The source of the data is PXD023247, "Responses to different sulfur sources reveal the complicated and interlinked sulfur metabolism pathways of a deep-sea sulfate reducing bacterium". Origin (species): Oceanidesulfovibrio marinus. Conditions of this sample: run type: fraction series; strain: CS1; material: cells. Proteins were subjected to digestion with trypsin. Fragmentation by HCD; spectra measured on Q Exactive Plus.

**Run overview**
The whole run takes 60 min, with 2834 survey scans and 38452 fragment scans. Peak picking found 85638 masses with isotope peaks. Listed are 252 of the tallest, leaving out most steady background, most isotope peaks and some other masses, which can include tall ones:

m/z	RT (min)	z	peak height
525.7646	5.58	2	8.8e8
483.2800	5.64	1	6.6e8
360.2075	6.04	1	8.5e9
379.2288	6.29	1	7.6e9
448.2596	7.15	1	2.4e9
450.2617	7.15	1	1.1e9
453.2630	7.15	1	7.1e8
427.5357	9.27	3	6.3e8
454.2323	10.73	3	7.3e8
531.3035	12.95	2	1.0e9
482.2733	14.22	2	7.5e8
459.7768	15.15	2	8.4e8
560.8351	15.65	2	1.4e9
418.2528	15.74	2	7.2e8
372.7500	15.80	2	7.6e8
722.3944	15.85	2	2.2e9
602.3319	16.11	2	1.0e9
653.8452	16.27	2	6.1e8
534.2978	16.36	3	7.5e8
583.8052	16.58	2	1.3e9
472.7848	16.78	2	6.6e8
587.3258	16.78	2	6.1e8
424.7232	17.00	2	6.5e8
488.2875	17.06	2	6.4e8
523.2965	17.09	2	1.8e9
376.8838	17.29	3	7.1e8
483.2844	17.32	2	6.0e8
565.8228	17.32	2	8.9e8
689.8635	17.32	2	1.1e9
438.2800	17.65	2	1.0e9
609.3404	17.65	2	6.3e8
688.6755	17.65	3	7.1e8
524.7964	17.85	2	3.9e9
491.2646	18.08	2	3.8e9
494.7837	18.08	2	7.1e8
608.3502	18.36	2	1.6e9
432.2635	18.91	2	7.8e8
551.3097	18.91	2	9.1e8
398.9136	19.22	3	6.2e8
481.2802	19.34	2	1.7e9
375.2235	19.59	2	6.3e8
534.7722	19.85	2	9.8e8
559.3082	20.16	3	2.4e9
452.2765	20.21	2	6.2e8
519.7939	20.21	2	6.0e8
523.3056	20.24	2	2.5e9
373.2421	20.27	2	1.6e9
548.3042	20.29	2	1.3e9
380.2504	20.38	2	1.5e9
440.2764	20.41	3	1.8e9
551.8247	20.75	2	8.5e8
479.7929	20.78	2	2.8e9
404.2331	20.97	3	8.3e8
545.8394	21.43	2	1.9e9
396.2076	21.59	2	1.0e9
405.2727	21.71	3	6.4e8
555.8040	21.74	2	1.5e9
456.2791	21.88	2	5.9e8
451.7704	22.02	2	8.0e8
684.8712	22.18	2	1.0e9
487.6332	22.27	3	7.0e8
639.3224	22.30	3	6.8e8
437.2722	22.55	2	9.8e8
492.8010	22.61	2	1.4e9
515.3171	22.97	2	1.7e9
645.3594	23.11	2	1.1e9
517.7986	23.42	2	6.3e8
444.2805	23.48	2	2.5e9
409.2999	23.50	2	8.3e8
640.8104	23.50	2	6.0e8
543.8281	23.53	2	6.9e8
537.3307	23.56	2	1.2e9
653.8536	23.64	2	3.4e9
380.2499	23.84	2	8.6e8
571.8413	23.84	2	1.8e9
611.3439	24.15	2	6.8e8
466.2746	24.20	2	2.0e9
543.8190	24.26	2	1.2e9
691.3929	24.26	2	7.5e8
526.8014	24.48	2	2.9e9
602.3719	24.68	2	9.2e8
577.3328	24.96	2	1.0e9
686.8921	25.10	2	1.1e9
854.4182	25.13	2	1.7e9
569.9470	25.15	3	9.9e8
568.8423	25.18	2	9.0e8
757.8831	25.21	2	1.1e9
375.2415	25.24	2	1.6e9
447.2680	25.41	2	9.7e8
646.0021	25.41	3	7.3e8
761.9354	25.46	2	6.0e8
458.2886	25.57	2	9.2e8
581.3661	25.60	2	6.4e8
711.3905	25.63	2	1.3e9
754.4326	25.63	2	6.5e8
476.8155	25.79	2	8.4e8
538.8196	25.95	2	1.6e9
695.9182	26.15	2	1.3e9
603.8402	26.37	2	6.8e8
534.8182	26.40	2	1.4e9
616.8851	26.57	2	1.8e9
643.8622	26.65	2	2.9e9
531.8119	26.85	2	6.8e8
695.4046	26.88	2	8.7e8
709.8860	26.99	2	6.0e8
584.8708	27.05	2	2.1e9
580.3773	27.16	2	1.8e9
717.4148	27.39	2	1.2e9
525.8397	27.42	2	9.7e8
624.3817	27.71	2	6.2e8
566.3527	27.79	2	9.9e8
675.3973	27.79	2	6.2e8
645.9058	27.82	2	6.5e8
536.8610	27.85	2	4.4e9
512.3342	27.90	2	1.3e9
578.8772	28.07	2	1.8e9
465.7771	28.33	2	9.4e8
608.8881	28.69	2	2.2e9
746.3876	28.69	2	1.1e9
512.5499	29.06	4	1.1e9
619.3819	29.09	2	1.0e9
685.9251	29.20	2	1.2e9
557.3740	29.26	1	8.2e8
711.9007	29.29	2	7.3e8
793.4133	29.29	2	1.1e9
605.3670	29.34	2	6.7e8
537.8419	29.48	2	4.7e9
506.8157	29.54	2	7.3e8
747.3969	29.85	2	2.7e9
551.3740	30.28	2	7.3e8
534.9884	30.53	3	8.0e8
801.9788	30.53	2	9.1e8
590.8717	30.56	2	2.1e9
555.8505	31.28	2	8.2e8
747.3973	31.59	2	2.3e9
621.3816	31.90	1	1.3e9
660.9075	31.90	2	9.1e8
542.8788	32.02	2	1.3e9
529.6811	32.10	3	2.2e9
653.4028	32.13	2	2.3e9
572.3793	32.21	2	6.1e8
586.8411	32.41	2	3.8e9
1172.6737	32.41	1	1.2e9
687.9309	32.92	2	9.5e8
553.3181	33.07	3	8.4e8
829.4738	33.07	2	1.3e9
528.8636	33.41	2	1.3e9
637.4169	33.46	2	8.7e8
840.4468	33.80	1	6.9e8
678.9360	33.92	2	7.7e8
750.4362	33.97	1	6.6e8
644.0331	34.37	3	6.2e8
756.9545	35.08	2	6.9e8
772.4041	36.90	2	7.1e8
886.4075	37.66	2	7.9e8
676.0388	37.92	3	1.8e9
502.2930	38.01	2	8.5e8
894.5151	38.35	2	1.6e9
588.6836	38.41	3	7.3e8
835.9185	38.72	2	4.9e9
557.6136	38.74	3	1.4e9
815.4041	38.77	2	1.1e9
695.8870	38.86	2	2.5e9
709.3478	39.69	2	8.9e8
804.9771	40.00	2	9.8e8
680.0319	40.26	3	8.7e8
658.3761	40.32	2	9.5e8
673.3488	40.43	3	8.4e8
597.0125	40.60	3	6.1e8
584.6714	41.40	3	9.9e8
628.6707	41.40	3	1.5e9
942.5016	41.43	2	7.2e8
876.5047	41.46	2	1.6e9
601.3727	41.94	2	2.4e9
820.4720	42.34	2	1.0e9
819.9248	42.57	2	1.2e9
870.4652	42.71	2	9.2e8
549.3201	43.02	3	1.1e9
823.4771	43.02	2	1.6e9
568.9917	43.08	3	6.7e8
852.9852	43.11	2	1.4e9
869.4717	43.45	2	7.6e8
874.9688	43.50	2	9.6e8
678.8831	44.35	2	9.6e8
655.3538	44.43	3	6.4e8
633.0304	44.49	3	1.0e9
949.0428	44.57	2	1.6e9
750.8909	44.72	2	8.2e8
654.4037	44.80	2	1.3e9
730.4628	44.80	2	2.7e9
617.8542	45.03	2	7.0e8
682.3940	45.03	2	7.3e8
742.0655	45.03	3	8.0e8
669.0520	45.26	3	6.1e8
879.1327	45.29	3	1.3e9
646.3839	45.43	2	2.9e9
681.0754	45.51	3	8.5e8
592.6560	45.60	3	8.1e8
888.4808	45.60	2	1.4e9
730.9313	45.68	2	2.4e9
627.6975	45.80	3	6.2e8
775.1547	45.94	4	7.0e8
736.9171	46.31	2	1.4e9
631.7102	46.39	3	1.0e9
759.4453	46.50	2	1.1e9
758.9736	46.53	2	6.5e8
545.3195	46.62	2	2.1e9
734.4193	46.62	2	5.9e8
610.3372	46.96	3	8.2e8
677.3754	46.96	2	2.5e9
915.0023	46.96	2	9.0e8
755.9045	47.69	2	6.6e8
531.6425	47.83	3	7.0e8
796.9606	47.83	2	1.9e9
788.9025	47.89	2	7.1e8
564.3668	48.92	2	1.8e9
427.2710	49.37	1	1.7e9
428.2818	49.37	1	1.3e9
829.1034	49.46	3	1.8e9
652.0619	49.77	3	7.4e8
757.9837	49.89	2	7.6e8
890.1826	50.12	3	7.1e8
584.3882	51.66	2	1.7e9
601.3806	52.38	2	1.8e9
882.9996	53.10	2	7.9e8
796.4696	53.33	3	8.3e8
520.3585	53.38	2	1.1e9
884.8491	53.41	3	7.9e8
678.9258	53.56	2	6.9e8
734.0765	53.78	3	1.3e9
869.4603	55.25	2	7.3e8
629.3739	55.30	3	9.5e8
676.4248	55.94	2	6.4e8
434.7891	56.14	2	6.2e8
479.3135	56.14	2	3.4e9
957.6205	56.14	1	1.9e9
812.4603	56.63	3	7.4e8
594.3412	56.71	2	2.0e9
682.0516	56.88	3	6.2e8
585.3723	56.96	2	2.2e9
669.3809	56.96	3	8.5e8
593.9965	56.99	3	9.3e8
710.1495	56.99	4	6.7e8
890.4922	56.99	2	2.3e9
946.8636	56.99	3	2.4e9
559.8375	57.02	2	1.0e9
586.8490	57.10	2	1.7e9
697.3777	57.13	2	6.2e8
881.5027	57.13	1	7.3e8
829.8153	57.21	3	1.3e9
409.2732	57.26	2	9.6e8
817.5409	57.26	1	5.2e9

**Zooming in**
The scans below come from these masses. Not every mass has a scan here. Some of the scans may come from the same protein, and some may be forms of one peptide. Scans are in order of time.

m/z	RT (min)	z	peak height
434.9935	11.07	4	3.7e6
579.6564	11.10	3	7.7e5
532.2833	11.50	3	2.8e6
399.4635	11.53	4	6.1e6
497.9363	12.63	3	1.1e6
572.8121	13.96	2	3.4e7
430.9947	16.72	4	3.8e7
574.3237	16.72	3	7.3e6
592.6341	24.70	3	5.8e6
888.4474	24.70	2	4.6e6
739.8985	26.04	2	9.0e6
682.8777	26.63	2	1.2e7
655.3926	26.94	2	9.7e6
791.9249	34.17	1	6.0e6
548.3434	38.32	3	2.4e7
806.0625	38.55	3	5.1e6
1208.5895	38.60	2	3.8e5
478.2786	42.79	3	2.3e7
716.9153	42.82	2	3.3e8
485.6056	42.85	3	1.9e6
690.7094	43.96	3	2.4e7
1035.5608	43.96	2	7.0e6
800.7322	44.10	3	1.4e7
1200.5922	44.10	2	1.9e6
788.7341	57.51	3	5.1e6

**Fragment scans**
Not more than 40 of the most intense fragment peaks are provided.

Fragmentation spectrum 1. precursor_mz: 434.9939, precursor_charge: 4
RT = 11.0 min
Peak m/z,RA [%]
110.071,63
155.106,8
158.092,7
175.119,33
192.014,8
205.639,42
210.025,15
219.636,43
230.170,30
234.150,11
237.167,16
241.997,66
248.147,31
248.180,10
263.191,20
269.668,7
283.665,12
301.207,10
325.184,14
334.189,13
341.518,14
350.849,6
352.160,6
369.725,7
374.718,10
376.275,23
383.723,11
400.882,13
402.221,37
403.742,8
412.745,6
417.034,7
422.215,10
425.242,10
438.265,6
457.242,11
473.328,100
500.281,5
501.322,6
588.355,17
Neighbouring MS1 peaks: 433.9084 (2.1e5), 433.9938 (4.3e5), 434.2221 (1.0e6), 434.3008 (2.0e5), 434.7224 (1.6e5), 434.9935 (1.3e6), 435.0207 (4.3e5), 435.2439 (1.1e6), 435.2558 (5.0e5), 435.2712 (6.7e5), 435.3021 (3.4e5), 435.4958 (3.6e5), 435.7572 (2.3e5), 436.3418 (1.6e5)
Top candidate: [+229.1629]-AHGATVM[+15.9949]HVDPK[+229.1629]
Estimated probability: 99%
Ions assigned: 110.071 [H immonium] | 219.636 [b2^2+] | 230.170 [tag ion] | 237.167 [y2^2+] | 248.147 [b3^2+] | 283.665 [b4^2+] | 301.207 [b1] | 325.184 [b5-H2O^2+] | 334.189 [b5^2+] | 350.849 [b8^3+] | 352.160 [int. HVD] | 374.718 [b6-H2O^2+] | 376.275 [y1] | 383.723 [b6^2+] | 403.742 [y5-H2O^2+] | 412.745 [y5^2+] | 422.215 [b10^3+] | 438.265 [b2] | 457.242 [b7^2+] | 473.328 [y2] | 588.355 [y3]

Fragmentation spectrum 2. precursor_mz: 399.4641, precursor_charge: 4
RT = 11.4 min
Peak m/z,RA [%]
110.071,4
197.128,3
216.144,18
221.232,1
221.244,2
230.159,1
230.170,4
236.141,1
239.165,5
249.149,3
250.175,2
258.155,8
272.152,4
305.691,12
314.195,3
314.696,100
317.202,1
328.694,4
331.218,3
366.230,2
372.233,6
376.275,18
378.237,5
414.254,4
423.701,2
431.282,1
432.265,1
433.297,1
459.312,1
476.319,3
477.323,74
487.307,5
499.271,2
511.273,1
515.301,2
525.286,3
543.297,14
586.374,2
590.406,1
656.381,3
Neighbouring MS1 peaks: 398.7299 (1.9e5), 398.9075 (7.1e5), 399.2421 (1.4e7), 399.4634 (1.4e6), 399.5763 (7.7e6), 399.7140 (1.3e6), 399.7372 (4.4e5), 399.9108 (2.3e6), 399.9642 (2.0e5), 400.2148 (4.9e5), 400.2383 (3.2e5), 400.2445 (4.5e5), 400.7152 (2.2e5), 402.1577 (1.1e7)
Top candidate: [+229.1629]-SLGVVHM[+15.9949]DHQAR
Estimated probability: 90%
Ions assigned: 110.071 [H immonium] | 230.170 [tag ion] | 317.202 [b1] | 459.312 [a3] | 487.307 [b3] | 511.273 [y4] | 586.374 [b4]

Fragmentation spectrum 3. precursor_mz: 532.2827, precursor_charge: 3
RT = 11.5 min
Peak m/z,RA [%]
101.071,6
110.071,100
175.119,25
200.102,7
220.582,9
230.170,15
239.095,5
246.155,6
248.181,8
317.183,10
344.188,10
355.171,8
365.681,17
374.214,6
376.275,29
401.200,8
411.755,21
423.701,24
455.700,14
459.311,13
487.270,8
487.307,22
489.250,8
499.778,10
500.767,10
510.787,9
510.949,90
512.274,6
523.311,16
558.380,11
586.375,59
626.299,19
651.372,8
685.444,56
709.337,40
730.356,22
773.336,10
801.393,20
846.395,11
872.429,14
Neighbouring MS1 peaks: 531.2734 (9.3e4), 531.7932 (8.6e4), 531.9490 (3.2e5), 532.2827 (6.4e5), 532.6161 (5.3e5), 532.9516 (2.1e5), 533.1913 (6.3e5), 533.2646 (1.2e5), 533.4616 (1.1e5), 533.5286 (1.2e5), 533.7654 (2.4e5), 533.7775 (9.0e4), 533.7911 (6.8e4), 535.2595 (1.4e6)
Top candidate: [+229.1629]-SLGVVHM[+15.9949]DHQAR
Estimated probability: 99%
Ions assigned: 101.071 [Q immonium] | 110.071 [H immonium] | 175.119 [y1] | 200.102 [int. QA] | 230.170 [tag ion] | 246.155 [y2] | 374.214 [y3] | 411.755 [b6^2+] | 423.701 [y7-CH4SO^2+] | 455.700 [y7^2+] | 459.311 [a3] | 487.307 [b3] | 510.949 [prec-CH4SO^3+] | 558.380 [a4] | 586.375 [b4] | 626.299 [y5] | 685.444 [b5] | 709.337 [y6-CH4SO] | 773.336 [y6] | 846.395 [y7-CH4SO]

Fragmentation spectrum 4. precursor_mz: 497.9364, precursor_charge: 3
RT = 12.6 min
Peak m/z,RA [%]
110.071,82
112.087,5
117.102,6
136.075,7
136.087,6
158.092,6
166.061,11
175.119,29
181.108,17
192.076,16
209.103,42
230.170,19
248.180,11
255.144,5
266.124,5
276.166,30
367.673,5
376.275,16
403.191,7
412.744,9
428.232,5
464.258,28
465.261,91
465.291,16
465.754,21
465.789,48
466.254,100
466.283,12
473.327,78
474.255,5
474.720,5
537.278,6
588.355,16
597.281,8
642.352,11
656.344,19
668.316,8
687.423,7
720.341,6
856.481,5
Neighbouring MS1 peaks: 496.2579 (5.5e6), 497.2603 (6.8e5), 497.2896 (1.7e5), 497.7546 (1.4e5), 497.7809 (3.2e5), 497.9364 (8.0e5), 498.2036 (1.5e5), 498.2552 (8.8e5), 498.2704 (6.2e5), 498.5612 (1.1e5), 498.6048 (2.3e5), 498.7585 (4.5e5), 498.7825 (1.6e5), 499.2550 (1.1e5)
Compared with scan 1, this peptide measures about 245.16 Da lighter. Shared peaks include that scan's y1, y2, y3 and y5^2+.
Top candidate: AHGATVMHVDPK[+229.1629]
Estimated probability: 99%
Ions assigned: 110.071 [H immonium] | 181.108 [a2] | 209.103 [b2] | 230.170 [tag ion] | 266.124 [b3] | 376.275 [y1] | 403.191 [b8^2+] | 412.744 [y5^2+] | 473.327 [y2] | 474.255 [y11^3+] | 537.278 [b6] | 588.355 [y3] | 642.352 [y10^2+] | 668.316 [b7] | 687.423 [y4]

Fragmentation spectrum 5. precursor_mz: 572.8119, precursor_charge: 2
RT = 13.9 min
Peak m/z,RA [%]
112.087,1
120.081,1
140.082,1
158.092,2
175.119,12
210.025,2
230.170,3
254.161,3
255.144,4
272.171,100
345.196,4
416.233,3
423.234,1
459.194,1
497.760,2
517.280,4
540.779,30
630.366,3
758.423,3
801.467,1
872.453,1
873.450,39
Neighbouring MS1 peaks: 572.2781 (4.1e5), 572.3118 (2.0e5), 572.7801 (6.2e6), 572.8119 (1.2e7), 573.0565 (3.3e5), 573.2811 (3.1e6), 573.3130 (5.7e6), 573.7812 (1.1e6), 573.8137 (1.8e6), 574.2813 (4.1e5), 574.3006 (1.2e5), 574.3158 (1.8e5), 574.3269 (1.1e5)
Top candidate: [+229.1629]-DATLQDPR
Estimated probability: 99%
Ions assigned: 112.087 [R-NH3 immonium] | 158.092 [y1-NH3] | 175.119 [y1] | 230.170 [tag ion] | 254.161 [y2-H2O] | 255.144 [y2-NH3] | 272.171 [y2] | 345.196 [b1] | 416.233 [b2] | 517.280 [b3] | 630.366 [b4] | 758.423 [b5] | 873.450 [b6]

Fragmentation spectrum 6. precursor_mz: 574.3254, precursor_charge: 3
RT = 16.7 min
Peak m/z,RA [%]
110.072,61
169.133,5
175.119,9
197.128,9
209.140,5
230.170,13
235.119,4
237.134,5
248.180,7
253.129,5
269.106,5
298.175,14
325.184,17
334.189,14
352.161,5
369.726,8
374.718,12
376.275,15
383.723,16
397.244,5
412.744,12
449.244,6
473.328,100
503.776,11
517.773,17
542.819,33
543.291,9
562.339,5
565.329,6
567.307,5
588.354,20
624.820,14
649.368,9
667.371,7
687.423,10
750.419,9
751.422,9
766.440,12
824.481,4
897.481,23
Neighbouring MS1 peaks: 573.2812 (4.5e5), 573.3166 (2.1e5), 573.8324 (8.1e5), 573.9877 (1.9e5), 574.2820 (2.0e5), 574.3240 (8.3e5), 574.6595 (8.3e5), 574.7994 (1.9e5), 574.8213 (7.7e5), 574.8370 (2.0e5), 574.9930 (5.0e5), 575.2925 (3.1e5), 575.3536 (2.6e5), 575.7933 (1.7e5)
Relative to scan 4, this peptide measures about 229.17 Da heavier. The peaks in common include scan 4's y1, y2, y3, y4 and y5^2+. Moved by the same mass, divided by the ion's charge: that scan's b6 to 766.440, b7 to 897.481, b8^2+ to 517.773.
Top candidate: [+229.1629]-AHGATVMHVDPK[+229.1629]
Estimated probability: 99%
Ions assigned: 110.072 [H immonium] | 209.140 [int. HV-CO] | 230.170 [tag ion] | 237.134 [int. HV] | 269.106 [int. MH] | 325.184 [b5-H2O^2+] | 334.189 [b5^2+] | 352.161 [int. HVD] | 374.718 [b6-H2O^2+] | 376.275 [y1] | 383.723 [b6^2+] | 412.744 [y5^2+] | 449.244 [b7^2+] | 473.328 [y2] | 517.773 [b8^2+] | 567.307 [b9^2+] | 588.354 [y3] | 624.820 [b10^2+] | 667.371 [b5] | 687.423 [y4] | 766.440 [b6] | 824.481 [y5] | 897.481 [b7]

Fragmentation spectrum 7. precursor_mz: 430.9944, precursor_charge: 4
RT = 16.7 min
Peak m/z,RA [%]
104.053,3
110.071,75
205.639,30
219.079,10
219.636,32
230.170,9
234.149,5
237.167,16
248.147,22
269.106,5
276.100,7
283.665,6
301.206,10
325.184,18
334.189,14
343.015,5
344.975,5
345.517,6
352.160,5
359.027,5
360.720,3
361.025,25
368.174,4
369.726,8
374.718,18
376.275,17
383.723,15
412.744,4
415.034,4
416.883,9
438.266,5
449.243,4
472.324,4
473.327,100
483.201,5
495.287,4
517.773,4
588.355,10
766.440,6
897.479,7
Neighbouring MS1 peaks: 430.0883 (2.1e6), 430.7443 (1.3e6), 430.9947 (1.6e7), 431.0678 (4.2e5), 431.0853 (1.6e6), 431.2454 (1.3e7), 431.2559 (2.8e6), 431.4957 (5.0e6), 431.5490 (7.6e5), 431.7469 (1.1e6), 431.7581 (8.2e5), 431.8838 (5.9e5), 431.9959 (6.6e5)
Same neutral mass as scan 6, at another charge and at about the same time. Recurring here: scan 6's b6^2+, b7, b7^2+, b8^2+, y1, y2, y3 and y5^2+.
Top candidate: [+229.1629]-AHGATVMHVDPK[+229.1629]
Estimated probability: 99%
Ions assigned: 104.053 [M immonium] | 110.071 [H immonium] | 219.636 [b2^2+] | 230.170 [tag ion] | 237.167 [y2^2+] | 248.147 [b3^2+] | 269.106 [int. MH] | 283.665 [b4^2+] | 301.206 [b1] | 325.184 [b5-H2O^2+] | 334.189 [b5^2+] | 345.517 [b8^3+] | 352.160 [int. HVD] | 368.174 [int. VMH] | 374.718 [b6-H2O^2+] | 376.275 [y1] | 383.723 [b6^2+] | 412.744 [y5^2+] | 416.883 [b10^3+] | 438.266 [b2] | 449.243 [b7^2+] | 473.327 [y2] | 483.201 [int. MHVD] | 495.287 [b3] | 517.773 [b8^2+] | 588.355 [y3] | 766.440 [b6] | 897.479 [b7]

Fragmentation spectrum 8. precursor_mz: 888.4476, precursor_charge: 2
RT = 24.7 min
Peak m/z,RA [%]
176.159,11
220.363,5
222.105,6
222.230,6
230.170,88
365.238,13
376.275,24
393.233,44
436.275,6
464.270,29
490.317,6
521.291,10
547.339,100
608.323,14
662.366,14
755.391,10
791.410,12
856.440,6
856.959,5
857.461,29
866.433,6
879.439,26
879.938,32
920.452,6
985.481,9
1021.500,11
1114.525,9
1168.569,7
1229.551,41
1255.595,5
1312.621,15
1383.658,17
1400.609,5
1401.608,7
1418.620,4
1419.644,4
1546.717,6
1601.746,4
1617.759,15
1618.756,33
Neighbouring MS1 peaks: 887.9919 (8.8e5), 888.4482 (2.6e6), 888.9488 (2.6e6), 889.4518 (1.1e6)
Top candidate: [+229.1629]-YAGSFTEEDGNK[+229.1629]
Estimated probability: 99%
Ions assigned: 230.170 [tag ion] | 365.238 [a1] | 376.275 [y1] | 393.233 [b1] | 436.275 [a2] | 464.270 [b2] | 490.317 [y2] | 521.291 [b3] | 547.339 [y3] | 608.323 [b4] | 662.366 [y4] | 755.391 [b5] | 791.410 [y5] | 856.440 [b6] | 879.439 [prec-H2O^2+] | 879.938 [prec-NH3^2+] | 920.452 [y6] | 985.481 [b7] | 1021.500 [y7] | 1114.525 [b8] | 1168.569 [y8] | 1229.551 [b9] | 1255.595 [y9] | 1312.621 [y10] | 1383.658 [y11] | 1400.609 [b11] | 1401.608 [b11 isotope]

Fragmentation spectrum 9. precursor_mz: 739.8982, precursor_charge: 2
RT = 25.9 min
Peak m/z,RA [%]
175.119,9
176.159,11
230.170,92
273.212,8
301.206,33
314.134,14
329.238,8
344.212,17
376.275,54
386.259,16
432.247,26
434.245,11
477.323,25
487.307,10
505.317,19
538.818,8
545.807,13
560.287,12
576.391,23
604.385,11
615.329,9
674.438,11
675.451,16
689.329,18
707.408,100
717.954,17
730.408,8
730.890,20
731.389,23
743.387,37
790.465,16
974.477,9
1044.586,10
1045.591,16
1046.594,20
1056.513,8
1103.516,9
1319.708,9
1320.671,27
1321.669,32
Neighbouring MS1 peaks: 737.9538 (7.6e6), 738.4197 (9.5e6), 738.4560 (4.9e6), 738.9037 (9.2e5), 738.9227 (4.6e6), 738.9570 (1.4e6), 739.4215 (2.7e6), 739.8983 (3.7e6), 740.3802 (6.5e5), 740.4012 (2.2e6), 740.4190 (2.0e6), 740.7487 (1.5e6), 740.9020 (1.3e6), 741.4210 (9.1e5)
Top candidate: [+229.1629]-NSEEWVEK[+229.1629]
Estimated probability: 99%
Ions assigned: 230.170 [tag ion] | 344.212 [b1] | 376.275 [y1] | 487.307 [y2-H2O] | 505.317 [y2] | 560.287 [b3] | 604.385 [y3] | 689.329 [b4] | 730.890 [prec-H2O^2+] | 731.389 [prec-NH3^2+] | 790.465 [y4] | 974.477 [b6] | 1103.516 [b7]

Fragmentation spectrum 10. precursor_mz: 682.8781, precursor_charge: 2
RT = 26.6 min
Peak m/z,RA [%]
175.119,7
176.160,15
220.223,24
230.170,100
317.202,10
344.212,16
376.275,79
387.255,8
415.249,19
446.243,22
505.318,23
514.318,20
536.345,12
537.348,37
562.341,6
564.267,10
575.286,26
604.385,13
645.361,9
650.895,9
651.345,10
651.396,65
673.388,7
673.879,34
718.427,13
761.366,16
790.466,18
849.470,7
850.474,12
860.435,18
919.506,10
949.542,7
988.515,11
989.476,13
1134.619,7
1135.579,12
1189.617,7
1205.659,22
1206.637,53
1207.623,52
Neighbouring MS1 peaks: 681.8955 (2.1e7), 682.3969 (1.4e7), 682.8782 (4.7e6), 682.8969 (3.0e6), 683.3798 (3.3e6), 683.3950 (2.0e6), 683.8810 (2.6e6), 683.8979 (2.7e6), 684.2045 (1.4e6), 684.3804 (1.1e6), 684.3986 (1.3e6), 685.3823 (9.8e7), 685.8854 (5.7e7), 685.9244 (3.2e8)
Relative to scan 9, this peptide measures about 114.04 Da lighter. Recurring here: that scan's y1, y2, y3 and y4. Moved by the same mass: scan 9's b3 to 446.243 (b2 here), b4 to 575.286 (b3 here), b6 to 860.435 (b5 here), b7 to 989.476 (b6 here).
Top candidate: [+229.1629]-SEEWVEK[+229.1629]
Estimated probability: 99%
Ions assigned: 230.170 [tag ion] | 317.202 [b1] | 376.275 [y1] | 446.243 [b2] | 505.318 [y2] | 575.286 [b3] | 604.385 [y3] | 761.366 [b4] | 790.466 [y4] | 860.435 [b5] | 919.506 [y5] | 989.476 [b6]

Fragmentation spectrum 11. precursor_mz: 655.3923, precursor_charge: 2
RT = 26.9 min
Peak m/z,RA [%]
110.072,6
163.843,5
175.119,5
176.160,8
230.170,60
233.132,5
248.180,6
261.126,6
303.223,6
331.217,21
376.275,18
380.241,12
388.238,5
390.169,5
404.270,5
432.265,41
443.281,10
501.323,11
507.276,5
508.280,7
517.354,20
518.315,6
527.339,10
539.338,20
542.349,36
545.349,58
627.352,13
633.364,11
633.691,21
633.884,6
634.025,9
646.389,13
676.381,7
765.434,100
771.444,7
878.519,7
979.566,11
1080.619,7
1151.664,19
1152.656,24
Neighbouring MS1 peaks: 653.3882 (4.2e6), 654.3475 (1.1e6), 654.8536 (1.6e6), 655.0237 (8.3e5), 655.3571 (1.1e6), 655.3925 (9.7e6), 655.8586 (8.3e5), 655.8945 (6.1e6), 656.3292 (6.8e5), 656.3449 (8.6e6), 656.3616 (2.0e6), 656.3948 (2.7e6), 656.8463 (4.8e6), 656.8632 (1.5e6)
Top candidate: [+229.1629]-TTIPEYK[+229.1629]
Estimated probability: 98%
Ions assigned: 230.170 [tag ion] | 303.223 [a1] | 331.217 [b1] | 376.275 [y1] | 390.169 [int. PEY] | 404.270 [a2] | 432.265 [b2] | 517.354 [a3] | 527.339 [b3-H2O] | 539.338 [y2] | 545.349 [b3] | 646.389 [prec-H2O^2+] | 765.434 [y4] | 771.444 [b5] | 878.519 [y5] | 979.566 [y6]

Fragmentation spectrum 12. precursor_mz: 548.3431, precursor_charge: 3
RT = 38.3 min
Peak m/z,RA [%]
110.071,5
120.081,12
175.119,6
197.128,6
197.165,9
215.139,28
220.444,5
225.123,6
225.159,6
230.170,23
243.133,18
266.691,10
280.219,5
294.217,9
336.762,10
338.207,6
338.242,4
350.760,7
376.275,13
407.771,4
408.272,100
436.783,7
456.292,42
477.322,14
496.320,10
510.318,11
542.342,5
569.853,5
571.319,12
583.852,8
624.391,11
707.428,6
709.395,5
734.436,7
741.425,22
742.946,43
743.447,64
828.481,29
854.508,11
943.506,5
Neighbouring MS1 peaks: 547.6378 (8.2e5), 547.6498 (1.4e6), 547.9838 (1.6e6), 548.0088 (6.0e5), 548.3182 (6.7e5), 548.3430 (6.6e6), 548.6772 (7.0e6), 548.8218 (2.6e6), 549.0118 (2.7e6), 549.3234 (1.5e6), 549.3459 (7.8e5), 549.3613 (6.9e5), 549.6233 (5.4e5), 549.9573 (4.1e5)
Top candidate: [+229.1629]-K[+229.1629]IN[+0.9840]GFFTK[+229.1629]
Estimated probability: 99%
Ions assigned: 120.081 [F immonium] | 230.170 [tag ion] | 294.217 [b1^2+] | 350.760 [b2^2+] | 376.275 [y1] | 408.272 [b3^2+] | 436.783 [b4^2+] | 477.322 [y2] | 510.318 [b5^2+] | 542.342 [prec-H2O^3+] | 583.852 [b6^2+] | 624.391 [y3] | 828.481 [y5] | 943.506 [y6]

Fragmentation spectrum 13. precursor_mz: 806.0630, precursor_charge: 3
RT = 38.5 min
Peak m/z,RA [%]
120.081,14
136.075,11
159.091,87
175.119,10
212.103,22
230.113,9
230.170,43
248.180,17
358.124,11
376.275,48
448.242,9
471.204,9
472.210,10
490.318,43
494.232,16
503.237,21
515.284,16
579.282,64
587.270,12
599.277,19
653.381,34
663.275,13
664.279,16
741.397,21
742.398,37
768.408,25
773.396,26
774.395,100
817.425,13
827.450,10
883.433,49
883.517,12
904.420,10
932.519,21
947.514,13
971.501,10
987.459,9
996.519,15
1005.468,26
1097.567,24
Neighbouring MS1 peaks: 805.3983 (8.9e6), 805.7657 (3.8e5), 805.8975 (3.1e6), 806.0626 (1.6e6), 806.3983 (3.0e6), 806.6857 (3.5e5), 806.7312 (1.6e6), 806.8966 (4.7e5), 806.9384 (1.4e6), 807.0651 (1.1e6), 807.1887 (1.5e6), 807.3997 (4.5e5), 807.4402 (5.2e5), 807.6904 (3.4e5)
Top candidate: [+229.1629]-M[+15.9949]AMPNNTWQTLDDYNK[+229.1629]
Estimated probability: 95%
Ions assigned: 136.075 [Y immonium] | 159.091 [W immonium] | 212.103 [int. PN] | 230.113 [int. QT] | 230.170 [tag ion] | 376.275 [y1] | 448.242 [b2] | 490.318 [y2] | 515.284 [b3-CH4SO] | 579.282 [b3] | 653.381 [y3] | 768.408 [y4] | 883.433 [y5] | 904.420 [b6] | 987.459 [b7-H2O] | 996.519 [y6] | 1005.468 [b7] | 1097.567 [y7]

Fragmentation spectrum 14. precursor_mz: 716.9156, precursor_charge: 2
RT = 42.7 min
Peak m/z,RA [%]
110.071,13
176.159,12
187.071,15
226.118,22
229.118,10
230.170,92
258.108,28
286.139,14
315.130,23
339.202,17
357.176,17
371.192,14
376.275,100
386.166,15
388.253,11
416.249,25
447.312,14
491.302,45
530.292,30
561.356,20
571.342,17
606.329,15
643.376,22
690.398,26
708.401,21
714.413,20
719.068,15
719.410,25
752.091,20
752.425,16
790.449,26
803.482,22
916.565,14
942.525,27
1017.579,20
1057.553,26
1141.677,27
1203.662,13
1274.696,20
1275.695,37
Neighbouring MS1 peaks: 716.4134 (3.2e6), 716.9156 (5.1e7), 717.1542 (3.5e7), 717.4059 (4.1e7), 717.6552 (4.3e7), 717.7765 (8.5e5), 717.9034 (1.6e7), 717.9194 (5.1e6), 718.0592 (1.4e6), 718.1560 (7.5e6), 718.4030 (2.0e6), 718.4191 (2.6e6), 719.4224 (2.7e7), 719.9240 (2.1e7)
Top candidate: [+229.1629]-WNLALDDK[+229.1629]
Estimated probability: 99%
Ions assigned: 229.118 [int. LD] | 230.170 [tag ion] | 376.275 [y1] | 388.253 [a1] | 416.249 [b1] | 491.302 [y2] | 530.292 [b2] | 606.329 [y3] | 643.376 [b3] | 708.401 [prec-NH3^2+] | 714.413 [b4] | 719.410 [y4] | 790.449 [y5] | 942.525 [b6] | 1017.579 [y7] | 1057.553 [b7]

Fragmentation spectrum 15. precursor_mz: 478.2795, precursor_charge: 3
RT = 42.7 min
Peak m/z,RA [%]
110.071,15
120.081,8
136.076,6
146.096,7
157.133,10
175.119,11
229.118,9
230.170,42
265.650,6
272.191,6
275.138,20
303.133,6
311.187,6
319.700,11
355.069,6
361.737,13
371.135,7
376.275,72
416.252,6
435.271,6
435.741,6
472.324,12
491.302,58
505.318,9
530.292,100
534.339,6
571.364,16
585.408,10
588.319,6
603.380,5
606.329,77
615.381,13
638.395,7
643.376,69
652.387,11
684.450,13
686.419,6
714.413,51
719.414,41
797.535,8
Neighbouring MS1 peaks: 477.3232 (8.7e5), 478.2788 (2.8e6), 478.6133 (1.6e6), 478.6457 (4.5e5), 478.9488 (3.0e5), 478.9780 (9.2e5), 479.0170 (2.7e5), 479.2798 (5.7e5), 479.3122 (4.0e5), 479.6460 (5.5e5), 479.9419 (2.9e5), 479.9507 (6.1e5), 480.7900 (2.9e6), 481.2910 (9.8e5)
The same neutral mass as scan 14, in a different charge state and at about the same time. Shared peaks include scan 14's b1, b2, b3, b4, y1, y2, y3 and y4.
Top candidate: [+229.1629]-WNLALDDK[+229.1629]
Estimated probability: 99%
Ions assigned: 229.118 [int. LD] | 230.170 [tag ion] | 376.275 [y1] | 416.252 [b1] | 491.302 [y2] | 530.292 [b2] | 588.319 [y3-H2O] | 606.329 [y3] | 615.381 [a3] | 643.376 [b3] | 686.419 [a4] | 714.413 [b4] | 719.414 [y4]

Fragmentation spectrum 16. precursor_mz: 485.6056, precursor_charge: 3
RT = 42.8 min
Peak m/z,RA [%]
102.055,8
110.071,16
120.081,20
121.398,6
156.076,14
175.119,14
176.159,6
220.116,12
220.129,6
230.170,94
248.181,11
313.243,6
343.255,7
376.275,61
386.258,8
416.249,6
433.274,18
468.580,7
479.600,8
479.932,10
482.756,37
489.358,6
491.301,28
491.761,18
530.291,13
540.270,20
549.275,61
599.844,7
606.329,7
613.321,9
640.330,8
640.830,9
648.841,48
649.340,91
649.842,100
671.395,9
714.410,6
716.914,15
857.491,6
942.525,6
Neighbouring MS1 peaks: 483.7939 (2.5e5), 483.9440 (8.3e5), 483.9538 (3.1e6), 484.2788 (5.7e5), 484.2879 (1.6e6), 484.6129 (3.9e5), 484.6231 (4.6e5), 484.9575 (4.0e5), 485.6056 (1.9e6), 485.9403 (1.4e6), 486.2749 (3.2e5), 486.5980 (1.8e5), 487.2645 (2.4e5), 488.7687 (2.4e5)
Compared with scan 15, this peptide measures about 21.98 Da heavier. Recurring here: scan 15's b1, b2, b4, y1 and y2.
Top candidate: [+229.1629]-WNLALDDK[+229.1629], carrying a sodium ion in place of a proton (+21.982 Da) at an undetermined site
Estimated probability: 90%
Ions assigned: 230.170 [tag ion] | 376.275 [y1] | 416.249 [b1] | 479.600 [prec-H2O^3+] | 479.932 [prec-NH3^3+] | 491.301 [y2] | 530.291 [b2] | 714.410 [b4]

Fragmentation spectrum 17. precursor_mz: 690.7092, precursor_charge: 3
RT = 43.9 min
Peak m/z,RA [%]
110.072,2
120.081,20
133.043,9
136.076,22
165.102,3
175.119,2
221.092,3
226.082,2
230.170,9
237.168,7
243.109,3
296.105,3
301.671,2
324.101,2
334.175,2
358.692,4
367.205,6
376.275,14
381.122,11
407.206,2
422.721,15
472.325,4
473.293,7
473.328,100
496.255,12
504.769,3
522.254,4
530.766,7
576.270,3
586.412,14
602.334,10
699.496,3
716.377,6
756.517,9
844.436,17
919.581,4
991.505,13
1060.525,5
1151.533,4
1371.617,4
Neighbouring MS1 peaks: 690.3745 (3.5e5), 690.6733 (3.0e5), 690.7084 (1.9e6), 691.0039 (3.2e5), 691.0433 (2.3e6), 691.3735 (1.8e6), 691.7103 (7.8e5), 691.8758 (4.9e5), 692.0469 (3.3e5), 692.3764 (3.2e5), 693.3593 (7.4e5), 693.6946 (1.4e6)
Top candidate: [+229.1629]-ATAENQFC[+57.0215]YGLLPK[+229.1629]
Estimated probability: 99%
Ions assigned: 120.081 [F immonium] | 133.043 [C(cam) immonium] | 136.076 [Y immonium] | 221.092 [int. YG] | 230.170 [tag ion] | 237.168 [y2^2+] | 243.109 [int. NQ] | 296.105 [int. C[+57.0215]Y-CO] | 324.101 [int. C[+57.0215]Y] | 334.175 [int. YGL] | 376.275 [y1] | 381.122 [int. C[+57.0215]YG] | 473.293 [b3] | 473.328 [y2] | 586.412 [y3] | 602.334 [b4] | 699.496 [y4] | 716.377 [b5] | 756.517 [y5] | 844.436 [b6] | 919.581 [y6] | 991.505 [b7] | 1151.533 [b8] | 1371.617 [b10]

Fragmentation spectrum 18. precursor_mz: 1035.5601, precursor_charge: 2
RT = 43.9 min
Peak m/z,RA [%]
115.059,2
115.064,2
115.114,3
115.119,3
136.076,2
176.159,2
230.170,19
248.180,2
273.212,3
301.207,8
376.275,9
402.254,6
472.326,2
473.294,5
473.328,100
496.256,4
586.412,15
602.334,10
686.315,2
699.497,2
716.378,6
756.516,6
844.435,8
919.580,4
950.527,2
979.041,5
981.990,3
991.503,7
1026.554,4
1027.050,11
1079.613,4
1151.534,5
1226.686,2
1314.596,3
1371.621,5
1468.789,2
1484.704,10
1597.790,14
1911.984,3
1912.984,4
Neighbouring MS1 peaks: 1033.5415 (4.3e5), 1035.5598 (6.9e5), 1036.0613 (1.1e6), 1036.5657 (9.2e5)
Same neutral mass as scan 17, at another charge and at about the same time. Shared peaks include that scan's b8, b10, y1, y2, y3, y4, y5 and y6.
Top candidate: [+229.1629]-ATAENQFC[+57.0215]YGLLPK[+229.1629]
Estimated probability: 99%
Ions assigned: 136.076 [Y immonium] | 230.170 [tag ion] | 273.212 [a1] | 301.207 [b1] | 376.275 [y1] | 402.254 [b2] | 473.294 [b3] | 473.328 [y2] | 586.412 [y3] | 602.334 [b4] | 699.497 [y4] | 716.378 [b5] | 756.516 [y5] | 844.435 [b6] | 919.580 [y6] | 991.503 [b7] | 1026.554 [prec-H2O^2+] | 1027.050 [prec-NH3^2+] | 1079.613 [y7] | 1151.534 [b8] | 1226.686 [y8] | 1314.596 [b9] | 1371.621 [b10] | 1468.789 [y10] | 1484.704 [b11] | 1597.790 [b12]

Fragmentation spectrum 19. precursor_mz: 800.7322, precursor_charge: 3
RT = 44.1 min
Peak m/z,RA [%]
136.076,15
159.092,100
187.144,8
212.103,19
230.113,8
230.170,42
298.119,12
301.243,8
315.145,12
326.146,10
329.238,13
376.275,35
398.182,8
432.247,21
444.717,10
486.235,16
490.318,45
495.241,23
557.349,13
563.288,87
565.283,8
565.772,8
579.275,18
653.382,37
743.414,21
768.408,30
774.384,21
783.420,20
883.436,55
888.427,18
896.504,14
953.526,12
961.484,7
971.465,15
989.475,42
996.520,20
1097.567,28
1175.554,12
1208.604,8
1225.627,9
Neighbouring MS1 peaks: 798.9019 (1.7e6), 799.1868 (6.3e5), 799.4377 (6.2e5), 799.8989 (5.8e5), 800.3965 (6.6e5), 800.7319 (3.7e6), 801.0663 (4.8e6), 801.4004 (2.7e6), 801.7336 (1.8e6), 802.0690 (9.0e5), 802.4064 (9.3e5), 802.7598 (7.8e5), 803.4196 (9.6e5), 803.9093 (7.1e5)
Relative to scan 13, the neutral mass is about 15.99 Da lighter. Shared peaks include scan 13's y1, y2, y3, y4, y5, y6 and y7. Shifted by that mass: that scan's b2 to 432.247, b3 to 563.288, b6 to 888.427, b7 to 989.475.
Top candidate: [+229.1629]-MAMPNNTWQTLDDYNK[+229.1629]
Estimated probability: 99%
Ions assigned: 136.076 [Y immonium] | 159.092 [W immonium] | 212.103 [int. PN] | 230.113 [int. QT] | 230.170 [tag ion] | 315.145 [int. WQ] | 326.146 [int. PNN] | 376.275 [y1] | 432.247 [b2] | 490.318 [y2] | 563.288 [b3] | 653.382 [y3] | 768.408 [y4] | 774.384 [b5] | 883.436 [y5] | 888.427 [b6] | 961.484 [a7] | 971.465 [b7-H2O] | 989.475 [b7] | 996.520 [y6] | 1097.567 [y7] | 1175.554 [b8] | 1208.604 [y8-NH3] | 1225.627 [y8]

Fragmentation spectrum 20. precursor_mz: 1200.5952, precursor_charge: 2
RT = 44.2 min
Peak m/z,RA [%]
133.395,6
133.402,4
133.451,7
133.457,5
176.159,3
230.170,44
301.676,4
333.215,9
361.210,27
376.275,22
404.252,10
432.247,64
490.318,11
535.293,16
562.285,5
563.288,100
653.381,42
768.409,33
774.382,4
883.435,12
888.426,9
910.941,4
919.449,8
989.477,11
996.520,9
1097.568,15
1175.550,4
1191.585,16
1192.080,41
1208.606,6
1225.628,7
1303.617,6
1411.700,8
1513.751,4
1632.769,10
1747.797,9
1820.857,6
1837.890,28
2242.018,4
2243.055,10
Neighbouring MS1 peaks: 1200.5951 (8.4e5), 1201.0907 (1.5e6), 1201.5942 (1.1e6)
Same neutral mass as scan 19, at another charge and at about the same time. Shared peaks include scan 19's y1, y2, y3, y4, y5, y6, y7 and y8.
Top candidate: [+229.1629]-MAMPNNTWQTLDDYNK[+229.1629]
Estimated probability: 99%
Ions assigned: 230.170 [tag ion] | 333.215 [a1] | 361.210 [b1] | 376.275 [y1] | 404.252 [a2] | 432.247 [b2] | 490.318 [y2] | 535.293 [a3] | 563.288 [b3] | 653.381 [y3] | 768.409 [y4] | 774.382 [b5] | 883.435 [y5] | 888.426 [b6] | 910.941 [y13-NH3^2+] | 919.449 [y13^2+] | 989.477 [b7] | 996.520 [y6] | 1097.568 [y7] | 1175.550 [b8] | 1191.585 [prec-H2O^2+] | 1192.080 [prec-NH3^2+] | 1208.606 [y8-NH3] | 1225.628 [y8] | 1303.617 [b9] | 1411.700 [y9] | 1632.769 [b12] | 1747.797 [b13] | 1820.857 [y13-NH3] | 1837.890 [y13]

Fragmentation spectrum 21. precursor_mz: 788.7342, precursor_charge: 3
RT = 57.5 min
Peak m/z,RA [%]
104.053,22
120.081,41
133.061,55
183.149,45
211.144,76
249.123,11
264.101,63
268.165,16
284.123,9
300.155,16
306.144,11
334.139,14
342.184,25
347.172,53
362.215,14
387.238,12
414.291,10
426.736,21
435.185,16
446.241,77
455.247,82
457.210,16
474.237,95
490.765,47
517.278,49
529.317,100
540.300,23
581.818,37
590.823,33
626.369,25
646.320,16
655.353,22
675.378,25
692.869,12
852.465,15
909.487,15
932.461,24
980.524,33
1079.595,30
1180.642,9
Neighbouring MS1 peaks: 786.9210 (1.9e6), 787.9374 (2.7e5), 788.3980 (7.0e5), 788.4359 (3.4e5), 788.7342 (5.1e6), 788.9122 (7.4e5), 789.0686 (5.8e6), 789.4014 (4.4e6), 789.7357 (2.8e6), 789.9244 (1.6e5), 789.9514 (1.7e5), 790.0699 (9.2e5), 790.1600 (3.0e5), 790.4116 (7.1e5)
Top candidate: [+229.1629]-AIDPPEGAVTFGEMFVPLMN
Estimated probability: 99%
Ions assigned: 104.053 [M immonium] | 120.081 [F immonium] | 133.061 [y1] | 183.149 [int. PL-CO] | 211.144 [int. PL] | 249.123 [int. TF] | 264.101 [y2] | 284.123 [int. PEG] | 306.144 [int. TFG] | 334.139 [int. FGE] | 342.184 [int. PLM] | 414.291 [b2] | 435.185 [int. TFGE] | 457.210 [y4-NH3] | 474.237 [y4] | 529.317 [b3] | 626.369 [b4] | 852.465 [b6] | 909.487 [b7] | 980.524 [b8] | 1079.595 [b9] | 1180.642 [b10]

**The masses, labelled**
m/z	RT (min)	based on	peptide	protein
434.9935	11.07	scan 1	[+229.1629]-AHGATVM[+15.9949]HVDPK[+229.1629]	fdnG
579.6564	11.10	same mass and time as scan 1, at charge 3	[+229.1629]-AHGATVM[+15.9949]HVDPK[+229.1629]	fdnG
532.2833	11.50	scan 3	[+229.1629]-SLGVVHM[+15.9949]DHQAR	fdnG
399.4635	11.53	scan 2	[+229.1629]-SLGVVHM[+15.9949]DHQAR	fdnG
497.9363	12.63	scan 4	AHGATVMHVDPK[+229.1629]	fdnG
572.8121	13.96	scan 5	[+229.1629]-DATLQDPR	fdnG
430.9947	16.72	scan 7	[+229.1629]-AHGATVMHVDPK[+229.1629]	fdnG
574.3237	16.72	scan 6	[+229.1629]-AHGATVMHVDPK[+229.1629]	fdnG
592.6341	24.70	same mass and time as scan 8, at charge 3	[+229.1629]-YAGSFTEEDGNK[+229.1629]	fdnG
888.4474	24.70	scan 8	[+229.1629]-YAGSFTEEDGNK[+229.1629]	fdnG
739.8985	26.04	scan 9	[+229.1629]-NSEEWVEK[+229.1629]	fdnG
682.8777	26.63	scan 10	[+229.1629]-SEEWVEK[+229.1629]	fdnG
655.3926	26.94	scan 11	[+229.1629]-TTIPEYK[+229.1629]	fdnG
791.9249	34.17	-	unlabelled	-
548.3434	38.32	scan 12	[+229.1629]-K[+229.1629]IN[+0.9840]GFFTK[+229.1629]	fdnG
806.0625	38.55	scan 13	[+229.1629]-M[+15.9949]AMPNNTWQTLDDYNK[+229.1629]	fdnG
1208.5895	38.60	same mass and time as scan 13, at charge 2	[+229.1629]-M[+15.9949]AMPNNTWQTLDDYNK[+229.1629]	fdnG
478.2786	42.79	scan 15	[+229.1629]-WNLALDDK[+229.1629]	fdnG
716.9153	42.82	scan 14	[+229.1629]-WNLALDDK[+229.1629]	fdnG
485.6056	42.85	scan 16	[+229.1629]-WNLALDDK[+229.1629] with a sodium ion in place of a proton (+21.982 Da); the site is not settled	fdnG
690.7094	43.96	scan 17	[+229.1629]-ATAENQFC[+57.0215]YGLLPK[+229.1629]	fdnG
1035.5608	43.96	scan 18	[+229.1629]-ATAENQFC[+57.0215]YGLLPK[+229.1629]	fdnG
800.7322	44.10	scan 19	[+229.1629]-MAMPNNTWQTLDDYNK[+229.1629]	fdnG
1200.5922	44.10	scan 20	[+229.1629]-MAMPNNTWQTLDDYNK[+229.1629]	fdnG
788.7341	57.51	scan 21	[+229.1629]-AIDPPEGAVTFGEMFVPLMN	fdnG

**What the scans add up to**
- Scans 1, 2, 3, 4, 5, 6, 7, 8, 9, 10, 11, 12, 13, 14, 15, 16, 17, 18, 19, 20 and 21: 12 peptides of Formate dehydrogenase-N subunit alpha (fdnG, A0ABX6NIA5). These scans cover residues 110-117, 176-187, 242-253, 330-337, 343-350, 460-475, 509-522, 629-648, 682-689, 723-734 and 990-996 of its 1012 residues.